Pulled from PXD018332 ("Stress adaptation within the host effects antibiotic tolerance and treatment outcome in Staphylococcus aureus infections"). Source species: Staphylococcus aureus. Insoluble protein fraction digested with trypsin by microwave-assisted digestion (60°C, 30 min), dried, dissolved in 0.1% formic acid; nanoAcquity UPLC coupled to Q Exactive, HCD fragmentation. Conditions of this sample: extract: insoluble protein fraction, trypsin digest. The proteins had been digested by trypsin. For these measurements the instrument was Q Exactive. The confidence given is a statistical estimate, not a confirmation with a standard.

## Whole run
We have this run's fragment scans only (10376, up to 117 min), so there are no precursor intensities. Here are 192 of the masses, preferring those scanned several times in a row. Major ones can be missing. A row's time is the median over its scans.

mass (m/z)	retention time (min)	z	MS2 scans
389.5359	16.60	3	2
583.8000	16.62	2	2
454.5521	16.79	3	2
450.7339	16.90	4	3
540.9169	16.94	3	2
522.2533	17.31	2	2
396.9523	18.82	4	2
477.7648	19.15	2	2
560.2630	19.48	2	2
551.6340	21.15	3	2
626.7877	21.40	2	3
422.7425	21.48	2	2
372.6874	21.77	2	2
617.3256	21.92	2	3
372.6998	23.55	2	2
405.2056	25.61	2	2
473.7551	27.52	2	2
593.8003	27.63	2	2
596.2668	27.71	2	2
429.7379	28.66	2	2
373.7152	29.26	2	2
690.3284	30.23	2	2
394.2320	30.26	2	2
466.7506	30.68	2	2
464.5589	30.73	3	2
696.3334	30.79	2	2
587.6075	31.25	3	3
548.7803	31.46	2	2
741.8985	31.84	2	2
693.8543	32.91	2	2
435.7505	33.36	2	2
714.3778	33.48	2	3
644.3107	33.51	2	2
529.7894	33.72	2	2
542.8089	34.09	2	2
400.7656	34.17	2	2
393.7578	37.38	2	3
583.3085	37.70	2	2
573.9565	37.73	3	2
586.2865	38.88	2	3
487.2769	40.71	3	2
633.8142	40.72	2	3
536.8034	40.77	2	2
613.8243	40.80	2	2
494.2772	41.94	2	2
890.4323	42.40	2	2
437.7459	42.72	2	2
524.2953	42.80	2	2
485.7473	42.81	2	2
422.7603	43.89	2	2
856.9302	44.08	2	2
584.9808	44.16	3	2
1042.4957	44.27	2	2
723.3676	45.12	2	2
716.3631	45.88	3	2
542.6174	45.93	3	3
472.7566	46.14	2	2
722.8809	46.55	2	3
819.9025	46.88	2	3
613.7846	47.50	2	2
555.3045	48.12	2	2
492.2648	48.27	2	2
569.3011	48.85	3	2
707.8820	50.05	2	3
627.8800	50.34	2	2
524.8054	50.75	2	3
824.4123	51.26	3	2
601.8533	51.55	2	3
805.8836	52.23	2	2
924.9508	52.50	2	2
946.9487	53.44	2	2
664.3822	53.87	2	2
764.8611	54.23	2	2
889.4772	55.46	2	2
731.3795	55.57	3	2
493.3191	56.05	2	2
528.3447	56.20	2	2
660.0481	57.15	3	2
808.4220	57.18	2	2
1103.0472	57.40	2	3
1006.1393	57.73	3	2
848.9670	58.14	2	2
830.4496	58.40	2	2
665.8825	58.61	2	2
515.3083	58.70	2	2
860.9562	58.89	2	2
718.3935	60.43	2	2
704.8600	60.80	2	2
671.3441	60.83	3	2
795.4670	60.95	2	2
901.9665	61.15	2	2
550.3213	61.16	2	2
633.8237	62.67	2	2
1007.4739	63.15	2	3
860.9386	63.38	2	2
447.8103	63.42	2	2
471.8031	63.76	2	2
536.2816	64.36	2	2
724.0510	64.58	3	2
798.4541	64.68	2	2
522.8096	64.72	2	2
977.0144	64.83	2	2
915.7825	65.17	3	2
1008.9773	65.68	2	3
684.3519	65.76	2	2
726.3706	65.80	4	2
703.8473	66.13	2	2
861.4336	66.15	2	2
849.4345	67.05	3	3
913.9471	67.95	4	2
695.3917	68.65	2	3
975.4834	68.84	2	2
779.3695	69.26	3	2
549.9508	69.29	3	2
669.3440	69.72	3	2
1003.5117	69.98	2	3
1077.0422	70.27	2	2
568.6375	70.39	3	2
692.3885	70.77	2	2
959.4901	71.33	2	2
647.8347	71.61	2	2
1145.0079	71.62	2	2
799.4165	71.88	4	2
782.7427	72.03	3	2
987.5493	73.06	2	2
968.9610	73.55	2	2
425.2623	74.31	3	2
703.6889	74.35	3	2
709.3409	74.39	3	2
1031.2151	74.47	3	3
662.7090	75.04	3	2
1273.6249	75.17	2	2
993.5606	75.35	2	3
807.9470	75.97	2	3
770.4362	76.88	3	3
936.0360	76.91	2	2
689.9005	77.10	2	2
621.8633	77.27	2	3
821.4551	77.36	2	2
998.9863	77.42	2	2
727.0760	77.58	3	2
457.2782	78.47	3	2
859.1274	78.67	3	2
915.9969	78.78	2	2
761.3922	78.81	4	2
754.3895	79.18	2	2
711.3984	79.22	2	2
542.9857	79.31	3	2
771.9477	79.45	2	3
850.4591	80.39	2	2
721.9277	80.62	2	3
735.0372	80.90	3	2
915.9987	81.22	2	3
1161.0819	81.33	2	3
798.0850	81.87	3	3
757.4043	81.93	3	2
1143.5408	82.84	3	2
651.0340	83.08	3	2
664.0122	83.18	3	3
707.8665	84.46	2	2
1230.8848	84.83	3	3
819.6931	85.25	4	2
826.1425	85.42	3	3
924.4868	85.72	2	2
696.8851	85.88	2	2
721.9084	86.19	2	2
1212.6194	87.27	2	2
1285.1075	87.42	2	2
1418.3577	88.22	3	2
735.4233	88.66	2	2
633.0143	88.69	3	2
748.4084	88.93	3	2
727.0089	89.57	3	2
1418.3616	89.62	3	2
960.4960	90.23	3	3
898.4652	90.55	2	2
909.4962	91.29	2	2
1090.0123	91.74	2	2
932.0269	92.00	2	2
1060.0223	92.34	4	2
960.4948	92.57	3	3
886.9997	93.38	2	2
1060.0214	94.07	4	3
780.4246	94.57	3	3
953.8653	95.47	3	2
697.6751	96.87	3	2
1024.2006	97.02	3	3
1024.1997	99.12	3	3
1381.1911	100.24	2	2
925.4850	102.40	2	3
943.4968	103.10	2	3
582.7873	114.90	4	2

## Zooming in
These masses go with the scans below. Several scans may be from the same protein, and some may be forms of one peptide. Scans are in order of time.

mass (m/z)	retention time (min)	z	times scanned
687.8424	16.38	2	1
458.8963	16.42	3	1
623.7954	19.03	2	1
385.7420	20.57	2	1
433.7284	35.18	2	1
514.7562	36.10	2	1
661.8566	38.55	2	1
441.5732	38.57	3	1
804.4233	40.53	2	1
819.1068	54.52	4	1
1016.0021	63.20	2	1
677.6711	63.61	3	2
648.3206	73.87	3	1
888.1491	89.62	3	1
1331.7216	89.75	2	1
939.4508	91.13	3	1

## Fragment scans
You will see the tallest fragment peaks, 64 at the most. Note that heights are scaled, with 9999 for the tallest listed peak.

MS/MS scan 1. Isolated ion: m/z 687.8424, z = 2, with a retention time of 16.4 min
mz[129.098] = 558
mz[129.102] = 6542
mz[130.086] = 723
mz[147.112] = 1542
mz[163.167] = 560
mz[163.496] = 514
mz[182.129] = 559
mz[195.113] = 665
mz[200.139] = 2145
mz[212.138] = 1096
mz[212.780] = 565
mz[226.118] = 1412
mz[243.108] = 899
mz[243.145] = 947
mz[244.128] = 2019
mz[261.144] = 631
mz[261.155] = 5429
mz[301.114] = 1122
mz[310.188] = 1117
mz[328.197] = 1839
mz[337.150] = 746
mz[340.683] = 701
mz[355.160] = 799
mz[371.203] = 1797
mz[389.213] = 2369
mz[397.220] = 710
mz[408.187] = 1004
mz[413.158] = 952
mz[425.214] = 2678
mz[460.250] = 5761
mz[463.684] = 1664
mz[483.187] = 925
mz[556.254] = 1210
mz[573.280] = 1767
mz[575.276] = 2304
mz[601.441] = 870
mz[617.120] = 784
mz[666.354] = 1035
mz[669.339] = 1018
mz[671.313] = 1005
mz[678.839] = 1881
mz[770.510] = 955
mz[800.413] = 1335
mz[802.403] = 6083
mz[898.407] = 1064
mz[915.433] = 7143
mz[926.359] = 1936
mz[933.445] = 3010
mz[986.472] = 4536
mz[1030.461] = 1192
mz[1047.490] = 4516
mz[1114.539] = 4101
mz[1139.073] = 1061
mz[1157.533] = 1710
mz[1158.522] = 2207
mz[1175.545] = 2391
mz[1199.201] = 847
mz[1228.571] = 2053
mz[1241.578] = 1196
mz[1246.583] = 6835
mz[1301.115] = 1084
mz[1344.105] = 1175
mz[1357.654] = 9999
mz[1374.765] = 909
Proposed peptides:
1. KAQNMINDAQNK (very strong, 99%)
Source protein: Lipid II:glycine glycyltransferase (femX, P0C1Q0)
Assignments:
129.102 → y1-H2O
130.086 → y1-NH3
147.112 → y1
182.129 → b2-H2O
200.139 → b2
243.108 → int. QN
243.145 → y2-H2O
244.128 → y2-NH3
261.155 → y2
301.114 → int. NDA
310.188 → b3-H2O
328.197 → b3
371.203 → y3-H2O
389.213 → y3
425.214 → b4-NH3
460.250 → y4
556.254 → b5-NH3
573.280 → b5
575.276 → y5
669.339 → b6-NH3
671.313 → y6-H2O
678.839 → parent-H2O++
800.413 → b7
802.403 → y7
898.407 → b8-NH3
915.433 → b8
933.445 → y8
986.472 → b9
1030.461 → y9-NH3
1047.490 → y9
1157.533 → y10-H2O
1158.522 → y10-NH3
1175.545 → y10
1228.571 → b11
1246.583 → y11

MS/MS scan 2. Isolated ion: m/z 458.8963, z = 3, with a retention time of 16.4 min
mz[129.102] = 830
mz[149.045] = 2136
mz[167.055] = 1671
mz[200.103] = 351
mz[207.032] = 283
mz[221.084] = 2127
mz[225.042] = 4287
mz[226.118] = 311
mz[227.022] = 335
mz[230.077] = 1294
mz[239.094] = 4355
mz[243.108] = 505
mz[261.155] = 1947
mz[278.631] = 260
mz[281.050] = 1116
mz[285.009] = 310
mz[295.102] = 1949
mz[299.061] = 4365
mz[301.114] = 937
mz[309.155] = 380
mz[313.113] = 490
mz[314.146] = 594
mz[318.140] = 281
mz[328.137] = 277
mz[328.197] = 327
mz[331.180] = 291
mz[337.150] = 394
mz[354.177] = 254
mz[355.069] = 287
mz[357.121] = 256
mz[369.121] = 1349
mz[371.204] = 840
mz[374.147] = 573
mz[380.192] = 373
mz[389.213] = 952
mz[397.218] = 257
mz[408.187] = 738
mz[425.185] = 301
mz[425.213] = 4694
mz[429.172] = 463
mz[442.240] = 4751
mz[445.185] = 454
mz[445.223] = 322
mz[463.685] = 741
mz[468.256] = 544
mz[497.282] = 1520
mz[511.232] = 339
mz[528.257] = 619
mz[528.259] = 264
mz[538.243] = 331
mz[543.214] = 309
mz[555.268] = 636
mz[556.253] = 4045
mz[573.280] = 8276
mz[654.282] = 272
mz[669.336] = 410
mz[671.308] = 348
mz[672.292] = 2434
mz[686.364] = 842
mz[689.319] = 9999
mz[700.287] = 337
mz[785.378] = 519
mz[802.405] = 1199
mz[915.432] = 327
Same neutral mass as scan 1, in a different charge state and at about the same time. Shared peaks include scan 1's b3, b5, b8, y2, y3 and y7.
Proposed peptides:
1. KAQNMINDAQNK (very strong, 99%)
Source protein: Lipid II:glycine glycyltransferase (femX, P0C1Q0)
Assignments:
129.102 → y1-H2O
200.103 → int. AQ
230.077 → int. ND
243.108 → int. QN
261.155 → y2
278.631 → b5-NH3++
301.114 → int. NDA
314.146 → int. AQN
328.197 → b3
371.204 → y3-H2O
374.147 → int. QNM
389.213 → y3
425.213 → b4-NH3
429.172 → int. NDAQ
442.240 → b4
445.185 → int. AQNM
555.268 → b5-H2O
556.253 → b5-NH3
573.280 → b5
669.336 → b6-NH3
671.308 → y6-H2O
672.292 → y6-NH3
686.364 → b6
689.319 → y6
785.378 → y7-NH3
802.405 → y7
915.432 → b8

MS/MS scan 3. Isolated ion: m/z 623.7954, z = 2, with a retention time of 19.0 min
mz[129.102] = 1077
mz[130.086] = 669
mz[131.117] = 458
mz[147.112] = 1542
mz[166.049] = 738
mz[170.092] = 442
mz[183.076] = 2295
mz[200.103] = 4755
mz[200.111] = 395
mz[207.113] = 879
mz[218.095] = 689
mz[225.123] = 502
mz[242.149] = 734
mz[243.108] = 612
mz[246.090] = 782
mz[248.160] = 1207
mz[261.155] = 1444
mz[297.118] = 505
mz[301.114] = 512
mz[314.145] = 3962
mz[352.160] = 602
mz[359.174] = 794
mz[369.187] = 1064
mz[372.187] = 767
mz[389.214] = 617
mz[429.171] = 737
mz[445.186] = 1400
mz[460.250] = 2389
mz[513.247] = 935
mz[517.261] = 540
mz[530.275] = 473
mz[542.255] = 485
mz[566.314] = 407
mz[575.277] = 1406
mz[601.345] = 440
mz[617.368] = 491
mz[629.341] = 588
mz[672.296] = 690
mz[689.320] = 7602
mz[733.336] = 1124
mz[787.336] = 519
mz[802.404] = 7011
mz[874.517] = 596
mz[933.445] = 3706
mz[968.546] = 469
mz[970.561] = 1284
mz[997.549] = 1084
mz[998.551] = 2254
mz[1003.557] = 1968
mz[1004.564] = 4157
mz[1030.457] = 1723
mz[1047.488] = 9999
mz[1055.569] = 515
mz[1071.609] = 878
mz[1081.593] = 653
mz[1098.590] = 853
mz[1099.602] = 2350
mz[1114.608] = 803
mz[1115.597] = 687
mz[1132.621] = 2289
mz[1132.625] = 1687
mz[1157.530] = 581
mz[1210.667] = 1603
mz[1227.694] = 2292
Against scan 2, this peptide measures about 128.09 Da lighter. Recurring here: that scan's y2, y3, y6 and y7. Shifted by that mass: that scan's b3 to 200.103 (b2 here), b4 to 314.145 (b3 here), b5 to 445.186 (b4 here), b8 to 787.336 (b7 here).
Proposed peptides:
1. AQNMINDAQNK (very strong, 99%)
Source protein: Lipid II:glycine glycyltransferase (femX, P0C1Q0)
Assignments:
129.102 → y1-H2O
130.086 → y1-NH3
147.112 → y1
183.076 → b2-NH3
200.103 → b2
218.095 → int. NM-CO
243.108 → int. QN
246.090 → int. NM
261.155 → y2
297.118 → b3-NH3
301.114 → int. NDA
314.145 → b3
359.174 → int. NMI
372.187 → y3-NH3
389.214 → y3
429.171 → int. NDAQ
445.186 → b4
460.250 → y4
575.277 → y5
672.296 → y6-NH3
689.320 → y6
787.336 → b7
802.404 → y7
933.445 → y8
1030.457 → y9-NH3
1047.488 → y9
1157.530 → y10-H2O

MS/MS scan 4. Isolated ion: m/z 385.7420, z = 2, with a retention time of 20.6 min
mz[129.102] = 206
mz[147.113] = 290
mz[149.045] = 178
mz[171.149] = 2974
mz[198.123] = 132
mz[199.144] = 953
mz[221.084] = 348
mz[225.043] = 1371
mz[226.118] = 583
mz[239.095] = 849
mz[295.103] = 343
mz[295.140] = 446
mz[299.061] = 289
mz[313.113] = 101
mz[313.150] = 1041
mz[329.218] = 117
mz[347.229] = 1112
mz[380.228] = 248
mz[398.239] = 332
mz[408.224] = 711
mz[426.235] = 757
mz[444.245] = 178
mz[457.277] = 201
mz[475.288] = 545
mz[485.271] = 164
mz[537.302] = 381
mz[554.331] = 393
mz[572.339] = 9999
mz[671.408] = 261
Proposed peptides:
1. VVPQSIK (very strong, 99%)
Source protein: General stress protein (ydaG, A0A0D1JS50)
Assignments:
129.102 → y1-H2O
147.113 → y1
171.149 → a2
198.123 → int. PQ-CO
199.144 → b2
226.118 → int. PQ
295.140 → int. PQS-H2O
313.150 → int. PQS
329.218 → y3-H2O
347.229 → y3
426.235 → int. PQSI
457.277 → y4-H2O
475.288 → y4
554.331 → y5-H2O
572.339 → y5
671.408 → y6

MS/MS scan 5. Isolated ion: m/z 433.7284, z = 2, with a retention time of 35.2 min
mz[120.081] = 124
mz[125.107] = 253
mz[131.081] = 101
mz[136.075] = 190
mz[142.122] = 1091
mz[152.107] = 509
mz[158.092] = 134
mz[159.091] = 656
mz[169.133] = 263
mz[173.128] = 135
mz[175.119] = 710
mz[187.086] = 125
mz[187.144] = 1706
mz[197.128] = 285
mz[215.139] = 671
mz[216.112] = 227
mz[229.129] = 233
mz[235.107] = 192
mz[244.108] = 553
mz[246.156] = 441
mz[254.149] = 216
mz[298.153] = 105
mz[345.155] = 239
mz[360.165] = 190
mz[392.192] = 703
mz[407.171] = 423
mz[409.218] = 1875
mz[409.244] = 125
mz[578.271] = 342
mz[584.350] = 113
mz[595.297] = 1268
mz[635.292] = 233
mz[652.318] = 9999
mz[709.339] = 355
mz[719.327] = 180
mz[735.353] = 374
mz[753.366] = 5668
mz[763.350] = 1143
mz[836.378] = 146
Proposed peptides:
1. LTGWYAR (very strong, 99%)
Source protein: Lipid II:glycine glycyltransferase (femX, P0C1Q0)
Assignments:
136.075 → imm Y
158.092 → y1-NH3
159.091 → imm W
175.119 → y1
187.144 → a2
197.128 → b2-H2O
215.139 → b2
216.112 → int. GW-CO
229.129 → y2-NH3
235.107 → int. YA
244.108 → int. GW
246.156 → y2
254.149 → b3-H2O
298.153 → y4++
345.155 → int. TGW
392.192 → y3-NH3
407.171 → int. GWY
409.218 → y3
578.271 → y4-NH3
595.297 → y4
635.292 → y5-NH3
652.318 → y5
735.353 → y6-H2O
753.366 → y6

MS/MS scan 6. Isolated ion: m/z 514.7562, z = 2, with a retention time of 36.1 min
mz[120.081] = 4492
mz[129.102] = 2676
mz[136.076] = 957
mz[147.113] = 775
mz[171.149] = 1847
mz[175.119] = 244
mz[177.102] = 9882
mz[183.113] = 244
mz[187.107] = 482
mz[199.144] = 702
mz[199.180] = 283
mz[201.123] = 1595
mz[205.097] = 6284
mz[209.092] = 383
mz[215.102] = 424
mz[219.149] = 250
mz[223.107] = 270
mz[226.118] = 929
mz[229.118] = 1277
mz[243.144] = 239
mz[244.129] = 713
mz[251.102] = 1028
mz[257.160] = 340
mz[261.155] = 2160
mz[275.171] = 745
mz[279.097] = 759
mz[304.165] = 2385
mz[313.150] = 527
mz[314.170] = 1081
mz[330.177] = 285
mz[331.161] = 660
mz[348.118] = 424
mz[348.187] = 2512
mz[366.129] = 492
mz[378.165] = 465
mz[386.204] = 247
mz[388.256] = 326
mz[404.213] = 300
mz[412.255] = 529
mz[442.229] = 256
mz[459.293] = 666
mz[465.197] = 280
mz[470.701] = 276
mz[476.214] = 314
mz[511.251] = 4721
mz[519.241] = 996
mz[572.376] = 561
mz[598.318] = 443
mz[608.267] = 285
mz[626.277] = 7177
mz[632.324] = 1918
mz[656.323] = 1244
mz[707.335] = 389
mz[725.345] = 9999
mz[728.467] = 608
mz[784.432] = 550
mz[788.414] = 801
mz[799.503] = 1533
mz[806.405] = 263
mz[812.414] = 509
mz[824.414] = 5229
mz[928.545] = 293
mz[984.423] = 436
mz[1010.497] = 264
Proposed peptides:
1. GFVVDYSNK (very strong, 99%)
Source protein: Lipid II:glycine glycyltransferase (femX, P0C1Q0)
Assignments:
120.081 → imm F
129.102 → y1-H2O
136.076 → imm Y
147.113 → y1
171.149 → int. VV-CO
177.102 → a2
187.107 → int. VD-CO
199.144 → int. VV
205.097 → b2
215.102 → int. VD
223.107 → int. YS-CO
243.144 → y2-H2O
244.129 → y2-NH3
251.102 → int. YS
261.155 → y2
279.097 → int. DY
304.165 → b3
314.170 → int. VVD
330.177 → y3-H2O
331.161 → y3-NH3
348.118 → int. DYS-H2O
348.187 → y3
366.129 → int. DYS
378.165 → int. VDY
465.197 → int. VDYS
511.251 → y4
608.267 → y5-H2O
626.277 → y5
707.335 → y6-H2O
725.345 → y6
806.405 → y7-H2O
824.414 → y7
Apparently also in the isolation window: VEAGVIAIQK (2+, m/z 514.31): b2 229.118, y2 275.171, y3 388.256, y4 459.293, y5 572.376, y7 728.467, y8 799.503, y9 928.545

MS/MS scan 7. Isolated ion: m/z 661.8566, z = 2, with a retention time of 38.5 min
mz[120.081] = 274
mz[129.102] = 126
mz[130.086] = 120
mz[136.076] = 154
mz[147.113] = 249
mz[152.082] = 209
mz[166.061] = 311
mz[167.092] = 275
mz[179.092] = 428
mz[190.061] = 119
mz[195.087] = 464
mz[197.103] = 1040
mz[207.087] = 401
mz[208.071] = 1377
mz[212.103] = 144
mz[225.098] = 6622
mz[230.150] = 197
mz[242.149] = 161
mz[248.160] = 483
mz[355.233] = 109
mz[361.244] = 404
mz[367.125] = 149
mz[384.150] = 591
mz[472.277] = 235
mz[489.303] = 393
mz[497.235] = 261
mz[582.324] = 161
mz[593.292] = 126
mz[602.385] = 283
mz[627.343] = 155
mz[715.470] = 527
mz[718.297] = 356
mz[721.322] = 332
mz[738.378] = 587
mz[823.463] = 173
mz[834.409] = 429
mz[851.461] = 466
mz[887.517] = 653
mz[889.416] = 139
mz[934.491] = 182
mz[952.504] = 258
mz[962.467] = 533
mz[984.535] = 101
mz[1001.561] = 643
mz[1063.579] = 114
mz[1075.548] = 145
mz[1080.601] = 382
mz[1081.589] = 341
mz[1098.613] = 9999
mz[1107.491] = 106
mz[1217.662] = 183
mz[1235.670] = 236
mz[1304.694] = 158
Proposed peptides:
1. SHPNGDLLQLTK (very strong, 99%)
Source protein: Lipid II:glycine glycyltransferase (femX, P0C1Q0)
Assignments:
129.102 → y1-H2O
130.086 → y1-NH3
147.113 → y1
197.103 → a2
207.087 → b2-H2O
212.103 → int. PN
225.098 → b2
230.150 → y2-H2O
242.149 → int. LQ
248.160 → y2
355.233 → int. LLQ
361.244 → y3
384.150 → int. PNGD
472.277 → y4-NH3
489.303 → y4
497.235 → int. PNGDL
602.385 → y5
715.470 → y6
721.322 → b7
834.409 → b8
887.517 → y8
962.467 → b9
984.535 → y9-NH3
1001.561 → y9
1075.548 → b10
1080.601 → y10-H2O
1081.589 → y10-NH3
1098.613 → y10
1217.662 → y11-H2O
1235.670 → y11

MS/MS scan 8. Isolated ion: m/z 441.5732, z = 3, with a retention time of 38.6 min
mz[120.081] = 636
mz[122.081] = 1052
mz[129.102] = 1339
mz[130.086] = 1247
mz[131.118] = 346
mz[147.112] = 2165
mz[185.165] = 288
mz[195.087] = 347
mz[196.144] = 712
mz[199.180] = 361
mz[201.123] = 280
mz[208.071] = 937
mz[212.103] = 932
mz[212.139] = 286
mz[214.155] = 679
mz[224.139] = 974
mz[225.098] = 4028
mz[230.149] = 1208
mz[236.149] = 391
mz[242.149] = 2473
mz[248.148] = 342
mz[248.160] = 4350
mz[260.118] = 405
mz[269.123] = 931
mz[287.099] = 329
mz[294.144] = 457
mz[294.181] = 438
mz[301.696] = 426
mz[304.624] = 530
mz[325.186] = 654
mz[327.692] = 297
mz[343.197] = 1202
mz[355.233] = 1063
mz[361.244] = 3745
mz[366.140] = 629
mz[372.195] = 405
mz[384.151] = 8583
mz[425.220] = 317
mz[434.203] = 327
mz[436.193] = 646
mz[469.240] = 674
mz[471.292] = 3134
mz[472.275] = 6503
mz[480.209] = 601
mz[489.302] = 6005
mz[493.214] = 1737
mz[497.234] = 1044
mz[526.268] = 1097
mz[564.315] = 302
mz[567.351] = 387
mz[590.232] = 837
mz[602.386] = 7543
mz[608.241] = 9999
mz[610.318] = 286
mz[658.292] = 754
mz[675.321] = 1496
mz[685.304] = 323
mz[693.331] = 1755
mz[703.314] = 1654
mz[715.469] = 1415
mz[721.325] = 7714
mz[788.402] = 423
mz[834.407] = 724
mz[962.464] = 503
Same neutral mass as scan 7, at another charge and at about the same time. Recurring here: scan 7's b8, b9, y1, y2, y3, y4, y5 and y6.
Proposed peptides:
1. SHPNGDLLQLTK (very strong, 99%)
Source protein: Lipid II:glycine glycyltransferase (femX, P0C1Q0)
Assignments:
129.102 → y1-H2O
130.086 → y1-NH3
147.112 → y1
212.103 → int. PN
214.155 → int. LQ-CO
225.098 → b2
230.149 → y2-H2O
236.149 → y4-H2O++
242.149 → int. LQ
248.160 → y2
269.123 → int. PNG
287.099 → int. NGD
301.696 → y5++
304.624 → b6++
325.186 → int. QLT-H2O
343.197 → int. QLT
355.233 → int. LLQ
361.244 → y3
384.151 → int. PNGD
436.193 → b4
471.292 → y4-H2O
472.275 → y4-NH3
489.302 → y4
493.214 → b5
497.234 → int. PNGDL
590.232 → b6-H2O
602.386 → y5
608.241 → b6
610.318 → int. PNGDLL
693.331 → a7
703.314 → b7-H2O
715.469 → y6
721.325 → b7
834.407 → b8
962.464 → b9

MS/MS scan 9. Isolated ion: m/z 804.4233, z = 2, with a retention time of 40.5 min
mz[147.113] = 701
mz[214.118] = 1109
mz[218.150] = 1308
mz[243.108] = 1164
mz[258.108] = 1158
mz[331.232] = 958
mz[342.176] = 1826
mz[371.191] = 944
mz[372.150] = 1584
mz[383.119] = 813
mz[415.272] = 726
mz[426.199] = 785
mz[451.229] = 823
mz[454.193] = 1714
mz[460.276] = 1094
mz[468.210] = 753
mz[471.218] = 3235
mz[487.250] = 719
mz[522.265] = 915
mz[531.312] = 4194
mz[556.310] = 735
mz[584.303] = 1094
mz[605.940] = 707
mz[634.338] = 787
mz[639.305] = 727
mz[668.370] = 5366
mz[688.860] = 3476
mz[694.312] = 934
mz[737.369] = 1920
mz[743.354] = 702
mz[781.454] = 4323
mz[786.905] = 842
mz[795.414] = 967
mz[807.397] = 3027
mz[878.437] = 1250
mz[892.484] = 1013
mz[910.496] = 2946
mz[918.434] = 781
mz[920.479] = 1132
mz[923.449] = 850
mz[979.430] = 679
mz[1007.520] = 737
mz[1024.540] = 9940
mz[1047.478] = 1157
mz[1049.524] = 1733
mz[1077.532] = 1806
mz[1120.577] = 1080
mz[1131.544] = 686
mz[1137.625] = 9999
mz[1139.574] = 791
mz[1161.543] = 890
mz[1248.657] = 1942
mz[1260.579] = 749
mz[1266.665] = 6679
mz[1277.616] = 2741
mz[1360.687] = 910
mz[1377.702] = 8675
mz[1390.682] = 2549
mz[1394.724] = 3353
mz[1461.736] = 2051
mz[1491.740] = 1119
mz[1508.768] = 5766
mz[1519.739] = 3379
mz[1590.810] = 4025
Proposed peptides:
1. VNQELNELHAEIAK (very strong, 99%)
Source protein: Lipid II:glycine glycyltransferase (femX, P0C1Q0)
Assignments:
147.113 → y1
214.118 → b2
218.150 → y2
243.108 → int. NQ
258.108 → int. QE
331.232 → y3
342.176 → b3
371.191 → int. QEL
372.150 → int. NQE
451.229 → int. ELHA
454.193 → b4-NH3
460.276 → y4
471.218 → b4
531.312 → y5
556.310 → a5
584.303 → b5
639.305 → b11++
668.370 → y6
688.860 → y12-H2O++
781.454 → y7
795.414 → parent-H2O++
892.484 → y8-H2O
910.496 → y8
923.449 → b8-NH3
1007.520 → y9-NH3
1024.540 → y9
1077.532 → b9
1131.544 → b10-NH3
1137.625 → y10
1248.657 → y11-H2O
1260.579 → b11-NH3
1266.665 → y11
1277.616 → b11
1377.702 → y12-NH3
1390.682 → b12
1394.724 → y12
1461.736 → b13
1491.740 → y13-NH3
1508.768 → y13

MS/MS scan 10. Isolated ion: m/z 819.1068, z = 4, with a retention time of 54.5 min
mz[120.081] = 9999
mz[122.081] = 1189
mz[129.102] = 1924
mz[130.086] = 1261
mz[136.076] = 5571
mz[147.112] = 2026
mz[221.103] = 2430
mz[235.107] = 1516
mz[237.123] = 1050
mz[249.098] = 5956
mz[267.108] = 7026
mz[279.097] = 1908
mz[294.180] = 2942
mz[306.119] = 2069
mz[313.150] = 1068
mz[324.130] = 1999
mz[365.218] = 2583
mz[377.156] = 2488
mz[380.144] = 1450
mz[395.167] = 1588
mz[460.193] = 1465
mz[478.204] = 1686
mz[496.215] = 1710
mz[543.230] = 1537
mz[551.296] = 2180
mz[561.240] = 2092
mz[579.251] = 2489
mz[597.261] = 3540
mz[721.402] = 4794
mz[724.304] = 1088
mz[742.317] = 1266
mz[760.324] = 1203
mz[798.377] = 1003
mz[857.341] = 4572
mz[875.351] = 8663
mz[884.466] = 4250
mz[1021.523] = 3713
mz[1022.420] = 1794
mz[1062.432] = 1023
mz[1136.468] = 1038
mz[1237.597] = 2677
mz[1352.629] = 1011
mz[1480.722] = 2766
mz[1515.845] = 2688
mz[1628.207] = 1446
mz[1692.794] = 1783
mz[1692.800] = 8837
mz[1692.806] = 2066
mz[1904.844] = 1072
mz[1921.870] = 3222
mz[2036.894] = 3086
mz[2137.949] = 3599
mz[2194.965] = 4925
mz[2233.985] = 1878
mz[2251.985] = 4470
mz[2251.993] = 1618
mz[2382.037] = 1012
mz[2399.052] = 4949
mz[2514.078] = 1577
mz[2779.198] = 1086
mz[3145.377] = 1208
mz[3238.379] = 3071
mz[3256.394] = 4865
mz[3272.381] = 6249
Proposed peptides:
1. EHGATTYDFGGTDNDPDKDSEHYGLWAFK (very strong, 99%)
Source protein: Lipid II:glycine glycyltransferase (femX, P0C1Q0)
Assignments:
120.081 → imm F
129.102 → y1-H2O
130.086 → y1-NH3
136.076 → imm Y
147.112 → y1
249.098 → b2-H2O
267.108 → b2
279.097 → int. YD
294.180 → y2
306.119 → b3-H2O
324.130 → b3
365.218 → y3
377.156 → b4-H2O
380.144 → int. TYD
395.167 → b4
478.204 → b5-H2O
496.215 → b5
551.296 → y4
579.251 → b6-H2O
597.261 → b6
721.402 → y6
742.317 → b7-H2O
760.324 → b7
798.377 → y13++
857.341 → b8-H2O
875.351 → b8
884.466 → y7
1021.523 → y8
1022.420 → b9
1062.432 → b20++
1136.468 → b11
1237.597 → y10
1352.629 → y11
1480.722 → y12
1692.800 → y14
1904.844 → y16-NH3
1921.870 → y16
2036.894 → y17
2137.949 → y18
2194.965 → y19
2233.985 → y20-H2O
2251.993 → y20
2382.037 → y21-NH3
2399.052 → y21
2514.078 → y22

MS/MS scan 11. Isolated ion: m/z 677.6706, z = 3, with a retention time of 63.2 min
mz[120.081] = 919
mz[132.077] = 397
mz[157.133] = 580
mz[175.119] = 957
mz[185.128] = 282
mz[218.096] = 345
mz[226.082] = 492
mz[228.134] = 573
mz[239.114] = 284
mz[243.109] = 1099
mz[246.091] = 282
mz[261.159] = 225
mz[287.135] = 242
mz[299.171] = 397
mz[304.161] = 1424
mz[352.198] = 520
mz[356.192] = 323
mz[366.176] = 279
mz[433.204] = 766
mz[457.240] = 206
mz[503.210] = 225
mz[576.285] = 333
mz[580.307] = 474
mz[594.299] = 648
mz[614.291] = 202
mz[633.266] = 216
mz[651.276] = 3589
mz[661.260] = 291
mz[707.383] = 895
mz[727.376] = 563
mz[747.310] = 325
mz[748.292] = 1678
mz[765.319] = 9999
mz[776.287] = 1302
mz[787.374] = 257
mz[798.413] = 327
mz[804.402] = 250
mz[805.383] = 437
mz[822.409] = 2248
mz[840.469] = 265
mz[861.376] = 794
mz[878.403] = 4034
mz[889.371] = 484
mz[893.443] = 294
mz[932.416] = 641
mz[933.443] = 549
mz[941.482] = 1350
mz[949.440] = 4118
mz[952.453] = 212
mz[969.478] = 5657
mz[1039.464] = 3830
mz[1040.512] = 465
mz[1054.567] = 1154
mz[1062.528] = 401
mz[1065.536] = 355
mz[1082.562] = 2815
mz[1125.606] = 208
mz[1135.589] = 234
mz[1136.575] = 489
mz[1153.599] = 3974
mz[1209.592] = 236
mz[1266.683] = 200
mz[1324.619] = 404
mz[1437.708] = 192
Proposed peptides:
1. NQITHIDFLAINMSEER (very strong, 99%)
Source protein: Large ribosomal subunit protein bL25 (rplY, Q99WA2)
Assignments:
120.081 → imm F
157.133 → int. LA-CO
175.119 → y1
185.128 → int. LA
218.096 → int. NM-CO
226.082 → b2-NH3
228.134 → int. IN
239.114 → int. TH
243.109 → b2
246.091 → int. NM
261.159 → int. FL
287.135 → y2-NH3
299.171 → int. AIN
304.161 → y2
352.198 → int. ITH
356.192 → b3
366.176 → int. HID
433.204 → y3
457.240 → b4
503.210 → y4-NH3
576.285 → b5-H2O
594.299 → b5
633.266 → y5-H2O
651.276 → y5
707.383 → b6
747.310 → y6-H2O
748.292 → y6-NH3
765.319 → y6
804.402 → b7-H2O
805.383 → b7-NH3
822.409 → b7
861.376 → y7-NH3
878.403 → y7
932.416 → y8-NH3
941.482 → a8
949.440 → y8
952.453 → b8-NH3
969.478 → b8
1054.567 → a9
1062.528 → y9
1065.536 → b9-NH3
1082.562 → b9
1125.606 → a10
1135.589 → b10-H2O
1136.575 → b10-NH3
1153.599 → b10
1209.592 → y10
1266.683 → b11
1324.619 → y11
1437.708 → y12

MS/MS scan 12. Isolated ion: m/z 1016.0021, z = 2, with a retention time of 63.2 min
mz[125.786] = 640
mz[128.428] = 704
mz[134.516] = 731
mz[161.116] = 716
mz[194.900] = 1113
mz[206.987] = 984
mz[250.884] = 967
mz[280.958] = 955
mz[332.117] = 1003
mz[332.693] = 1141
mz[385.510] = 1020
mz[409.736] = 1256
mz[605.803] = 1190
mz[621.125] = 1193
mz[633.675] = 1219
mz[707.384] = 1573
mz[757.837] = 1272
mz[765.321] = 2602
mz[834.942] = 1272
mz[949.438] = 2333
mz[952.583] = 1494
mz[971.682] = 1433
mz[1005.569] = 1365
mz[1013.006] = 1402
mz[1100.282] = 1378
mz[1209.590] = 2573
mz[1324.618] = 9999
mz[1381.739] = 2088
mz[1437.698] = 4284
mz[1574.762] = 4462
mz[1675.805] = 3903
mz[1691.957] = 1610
Same neutral mass as scan 11, in a different charge state and at about the same time. Recurring here: that scan's b6, y6, y8, y10, y11 and y12.
Proposed peptides:
1. NQITHIDFLAINMSEER (strong, 90%)
Source protein: Large ribosomal subunit protein bL25 (rplY, Q99WA2)
Assignments:
707.384 → b6
765.321 → y6
949.438 → y8
1209.590 → y10
1324.618 → y11
1437.698 → y12
1574.762 → y13
1675.805 → y14

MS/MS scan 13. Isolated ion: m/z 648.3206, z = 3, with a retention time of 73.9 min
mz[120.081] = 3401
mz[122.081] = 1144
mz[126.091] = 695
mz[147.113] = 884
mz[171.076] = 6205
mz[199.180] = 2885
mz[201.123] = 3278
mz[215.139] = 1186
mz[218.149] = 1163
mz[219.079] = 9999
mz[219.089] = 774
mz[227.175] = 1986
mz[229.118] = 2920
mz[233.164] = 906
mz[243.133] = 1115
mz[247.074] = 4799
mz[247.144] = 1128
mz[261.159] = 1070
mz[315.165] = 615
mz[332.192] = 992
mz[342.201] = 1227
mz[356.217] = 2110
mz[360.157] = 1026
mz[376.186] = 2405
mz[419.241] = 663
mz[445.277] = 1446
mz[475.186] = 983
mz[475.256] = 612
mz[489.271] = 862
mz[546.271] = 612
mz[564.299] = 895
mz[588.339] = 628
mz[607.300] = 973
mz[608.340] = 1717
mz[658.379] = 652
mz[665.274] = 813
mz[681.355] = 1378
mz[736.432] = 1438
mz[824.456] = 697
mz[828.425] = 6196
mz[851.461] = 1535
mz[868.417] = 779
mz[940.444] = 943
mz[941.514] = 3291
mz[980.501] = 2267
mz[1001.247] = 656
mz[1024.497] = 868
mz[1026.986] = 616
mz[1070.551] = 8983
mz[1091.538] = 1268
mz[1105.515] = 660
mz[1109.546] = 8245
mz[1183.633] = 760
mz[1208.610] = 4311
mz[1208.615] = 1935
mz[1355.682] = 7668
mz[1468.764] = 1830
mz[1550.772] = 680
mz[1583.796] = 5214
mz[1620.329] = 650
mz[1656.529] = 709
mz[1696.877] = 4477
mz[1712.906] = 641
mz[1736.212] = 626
Proposed peptides:
1. DMLDIFVEEDKYINAK (very strong, 99%)
Source protein: Ferric uptake regulation protein (fur, P0C1Q1)
Assignments:
120.081 → imm F
147.113 → y1
201.123 → y2-NH3
218.149 → y2
219.079 → a2
229.118 → int. LD
233.164 → int. IF-CO
247.074 → b2
247.144 → int. FV
261.159 → int. IF
315.165 → y3-NH3
332.192 → y3
342.201 → int. LDI
360.157 → b3
376.186 → int. DIF
445.277 → y4
475.186 → b4
475.256 → int. DIFV
489.271 → int. LDIF
546.271 → y9-H2O++
608.340 → y5
736.432 → y6
851.461 → y7
980.501 → y8
1091.538 → y9-H2O
1109.546 → y9
1208.615 → y10
1355.682 → y11
1468.764 → y12
1583.796 → y13
1696.877 → y14

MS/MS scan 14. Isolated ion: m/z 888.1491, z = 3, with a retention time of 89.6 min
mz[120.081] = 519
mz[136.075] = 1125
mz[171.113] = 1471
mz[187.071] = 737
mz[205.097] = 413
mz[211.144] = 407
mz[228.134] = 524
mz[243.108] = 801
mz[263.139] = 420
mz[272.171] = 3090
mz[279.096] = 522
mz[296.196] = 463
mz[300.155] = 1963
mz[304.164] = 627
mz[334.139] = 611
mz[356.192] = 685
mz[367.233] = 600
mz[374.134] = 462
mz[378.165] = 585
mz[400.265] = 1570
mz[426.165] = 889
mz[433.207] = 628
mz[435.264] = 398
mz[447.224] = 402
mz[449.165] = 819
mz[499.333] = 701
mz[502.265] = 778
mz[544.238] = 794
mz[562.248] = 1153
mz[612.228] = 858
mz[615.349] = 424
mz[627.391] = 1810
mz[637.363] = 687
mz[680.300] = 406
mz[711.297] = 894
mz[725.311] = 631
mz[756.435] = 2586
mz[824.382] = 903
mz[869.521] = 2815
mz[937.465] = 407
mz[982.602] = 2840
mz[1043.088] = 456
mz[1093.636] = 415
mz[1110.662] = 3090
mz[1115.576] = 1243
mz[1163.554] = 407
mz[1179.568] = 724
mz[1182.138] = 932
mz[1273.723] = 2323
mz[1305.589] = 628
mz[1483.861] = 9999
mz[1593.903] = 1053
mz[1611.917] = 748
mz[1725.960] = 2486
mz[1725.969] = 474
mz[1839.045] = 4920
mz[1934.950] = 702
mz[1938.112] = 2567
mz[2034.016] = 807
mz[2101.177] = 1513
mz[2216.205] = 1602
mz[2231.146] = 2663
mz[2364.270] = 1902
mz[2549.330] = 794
Proposed peptides:
1. IGEFDYVLNQPLYQLIEQVKPR (very strong, 99%)
Source protein: a variant or close relative of Lipid II:glycine glycyltransferase (femX, P0C1Q0)
Assignments:
120.081 → imm F
136.075 → imm Y
171.113 → b2
187.071 → int. GE
211.144 → int. PL
228.134 → int. LN
243.108 → int. NQ
263.139 → int. YV
272.171 → y2
279.096 → int. DY
300.155 → b3
334.139 → int. GEF
356.192 → int. LNQ
378.165 → int. DYV
400.265 → y3
426.165 → int. FDY
435.264 → y7++
447.224 → b4
449.165 → int. GEFD
499.333 → y4
502.265 → int. QPLY
544.238 → b5-H2O
562.248 → b5
615.349 → int. PLYQL
627.391 → y5
637.363 → y10++
725.311 → b6
756.435 → y6
824.382 → b7
869.521 → y7
937.465 → b8
982.602 → y8
1093.636 → y9-NH3
1110.662 → y9
1179.568 → b10
1182.138 → y19++
1273.723 → y10
1483.861 → y12
1593.903 → y13-H2O
1611.917 → y13
1725.969 → y14
1839.045 → y15
1938.112 → y16
2101.177 → y17
2216.205 → y18
2549.330 → y21
Apparently also in the isolation window: FGVEPVVAINAFIHDTDAEVEYVK (3+, m/z 888.12): b2 205.097, b3 304.164, b4 433.207, y11 1305.589, y17 1934.950, y18 2034.016

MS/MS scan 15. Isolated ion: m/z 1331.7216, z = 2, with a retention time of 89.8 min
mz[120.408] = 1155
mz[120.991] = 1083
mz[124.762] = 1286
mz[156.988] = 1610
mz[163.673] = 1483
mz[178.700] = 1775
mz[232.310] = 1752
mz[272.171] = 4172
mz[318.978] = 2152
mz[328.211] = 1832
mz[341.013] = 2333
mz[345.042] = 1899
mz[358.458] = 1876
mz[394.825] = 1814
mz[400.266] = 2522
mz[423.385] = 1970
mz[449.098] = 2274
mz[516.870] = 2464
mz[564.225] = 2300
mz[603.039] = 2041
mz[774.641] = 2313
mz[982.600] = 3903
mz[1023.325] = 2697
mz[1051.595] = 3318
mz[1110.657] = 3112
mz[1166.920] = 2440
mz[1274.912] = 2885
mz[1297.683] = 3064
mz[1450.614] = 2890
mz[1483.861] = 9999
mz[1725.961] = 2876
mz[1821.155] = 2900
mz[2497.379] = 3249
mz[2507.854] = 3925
Same neutral mass as scan 14, at another charge and at about the same time. Shared peaks include scan 14's y2, y3, y8, y9, y12 and y14.
Proposed peptides:
1. IGEFDYVLNQPLYQLIEQVKPR (strong, 90%)
Source protein: a variant or close relative of Lipid II:glycine glycyltransferase (femX, P0C1Q0)
Assignments:
272.171 → y2
400.266 → y3
982.600 → y8
1110.657 → y9
1483.861 → y12
1725.961 → y14

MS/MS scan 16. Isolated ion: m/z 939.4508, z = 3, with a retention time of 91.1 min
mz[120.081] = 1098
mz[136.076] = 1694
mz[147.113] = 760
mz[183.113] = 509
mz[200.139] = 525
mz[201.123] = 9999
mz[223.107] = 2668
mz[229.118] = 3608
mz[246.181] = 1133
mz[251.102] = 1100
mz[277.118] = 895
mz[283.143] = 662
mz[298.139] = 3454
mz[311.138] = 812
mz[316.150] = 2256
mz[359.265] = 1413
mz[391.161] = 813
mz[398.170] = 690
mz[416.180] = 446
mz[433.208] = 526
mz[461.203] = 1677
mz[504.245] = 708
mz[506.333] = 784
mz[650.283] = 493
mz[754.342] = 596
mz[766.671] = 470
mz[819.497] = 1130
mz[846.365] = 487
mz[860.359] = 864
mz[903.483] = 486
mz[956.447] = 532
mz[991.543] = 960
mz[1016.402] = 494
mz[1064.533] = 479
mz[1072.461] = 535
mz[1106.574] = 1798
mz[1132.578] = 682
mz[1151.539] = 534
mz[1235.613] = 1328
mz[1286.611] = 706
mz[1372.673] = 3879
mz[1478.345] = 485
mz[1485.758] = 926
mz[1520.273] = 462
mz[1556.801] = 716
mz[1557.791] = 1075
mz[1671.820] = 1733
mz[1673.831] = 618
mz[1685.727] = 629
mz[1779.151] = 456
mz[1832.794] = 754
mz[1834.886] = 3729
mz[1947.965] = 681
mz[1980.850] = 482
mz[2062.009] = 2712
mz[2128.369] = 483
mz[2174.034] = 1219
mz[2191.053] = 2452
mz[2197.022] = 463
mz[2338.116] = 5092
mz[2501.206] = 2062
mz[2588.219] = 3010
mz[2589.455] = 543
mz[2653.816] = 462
Proposed peptides:
1. DISYFENIYDALHEDGDAELFLVK (very strong, 99%)
Source protein: Lipid II:glycine glycyltransferase (femX, P0C1Q0)
Assignments:
120.081 → imm F
136.076 → imm Y
147.113 → y1
201.123 → a2
223.107 → int. SY-CO
229.118 → b2
246.181 → y2
251.102 → int. SY
277.118 → int. FE
283.143 → int. YF-CO
298.139 → b3-H2O
311.138 → int. YF
316.150 → b3
359.265 → y3
391.161 → int. FEN
398.170 → int. SYF
461.203 → b4-H2O
504.245 → int. FENI
506.333 → y4
819.497 → y7
991.543 → y9
1106.574 → y10
1235.613 → y11
1372.673 → y12
1485.758 → y13
1556.801 → y14
1557.791 → y14 isotope
1671.820 → y15
1834.886 → y16
1947.965 → y17
2062.009 → y18
2174.034 → y19-NH3
2191.053 → y19
2338.116 → y20
2588.219 → y22

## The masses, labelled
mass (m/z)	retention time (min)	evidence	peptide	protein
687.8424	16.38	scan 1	KAQNMINDAQNK	femX
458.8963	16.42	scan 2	KAQNMINDAQNK	femX
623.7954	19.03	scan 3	AQNMINDAQNK	femX
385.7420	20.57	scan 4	VVPQSIK	ydaG
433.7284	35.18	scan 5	LTGWYAR	femX
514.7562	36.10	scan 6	GFVVDYSNK	femX
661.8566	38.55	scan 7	SHPNGDLLQLTK	femX
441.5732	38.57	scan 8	SHPNGDLLQLTK	femX
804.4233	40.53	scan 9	VNQELNELHAEIAK	femX
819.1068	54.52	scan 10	EHGATTYDFGGTDNDPDKDSEHYGLWAFK	femX
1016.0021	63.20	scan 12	NQITHIDFLAINMSEER	rplY
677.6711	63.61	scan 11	NQITHIDFLAINMSEER	rplY
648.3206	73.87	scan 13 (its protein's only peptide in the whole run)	DMLDIFVEEDKYINAK	fur (rests on one peptide)
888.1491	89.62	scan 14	IGEFDYVLNQPLYQLIEQVKPR	a variant or close relative of femX
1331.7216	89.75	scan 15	IGEFDYVLNQPLYQLIEQVKPR	a variant or close relative of femX
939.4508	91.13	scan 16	DISYFENIYDALHEDGDAELFLVK	femX

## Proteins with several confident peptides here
- Scans 1, 2, 3, 5, 6, 7, 8, 9, 10, 14, 15 and 16: 9 peptides of Lipid II:glycine glycyltransferase (femX, P0C1Q0) or of its close relatives.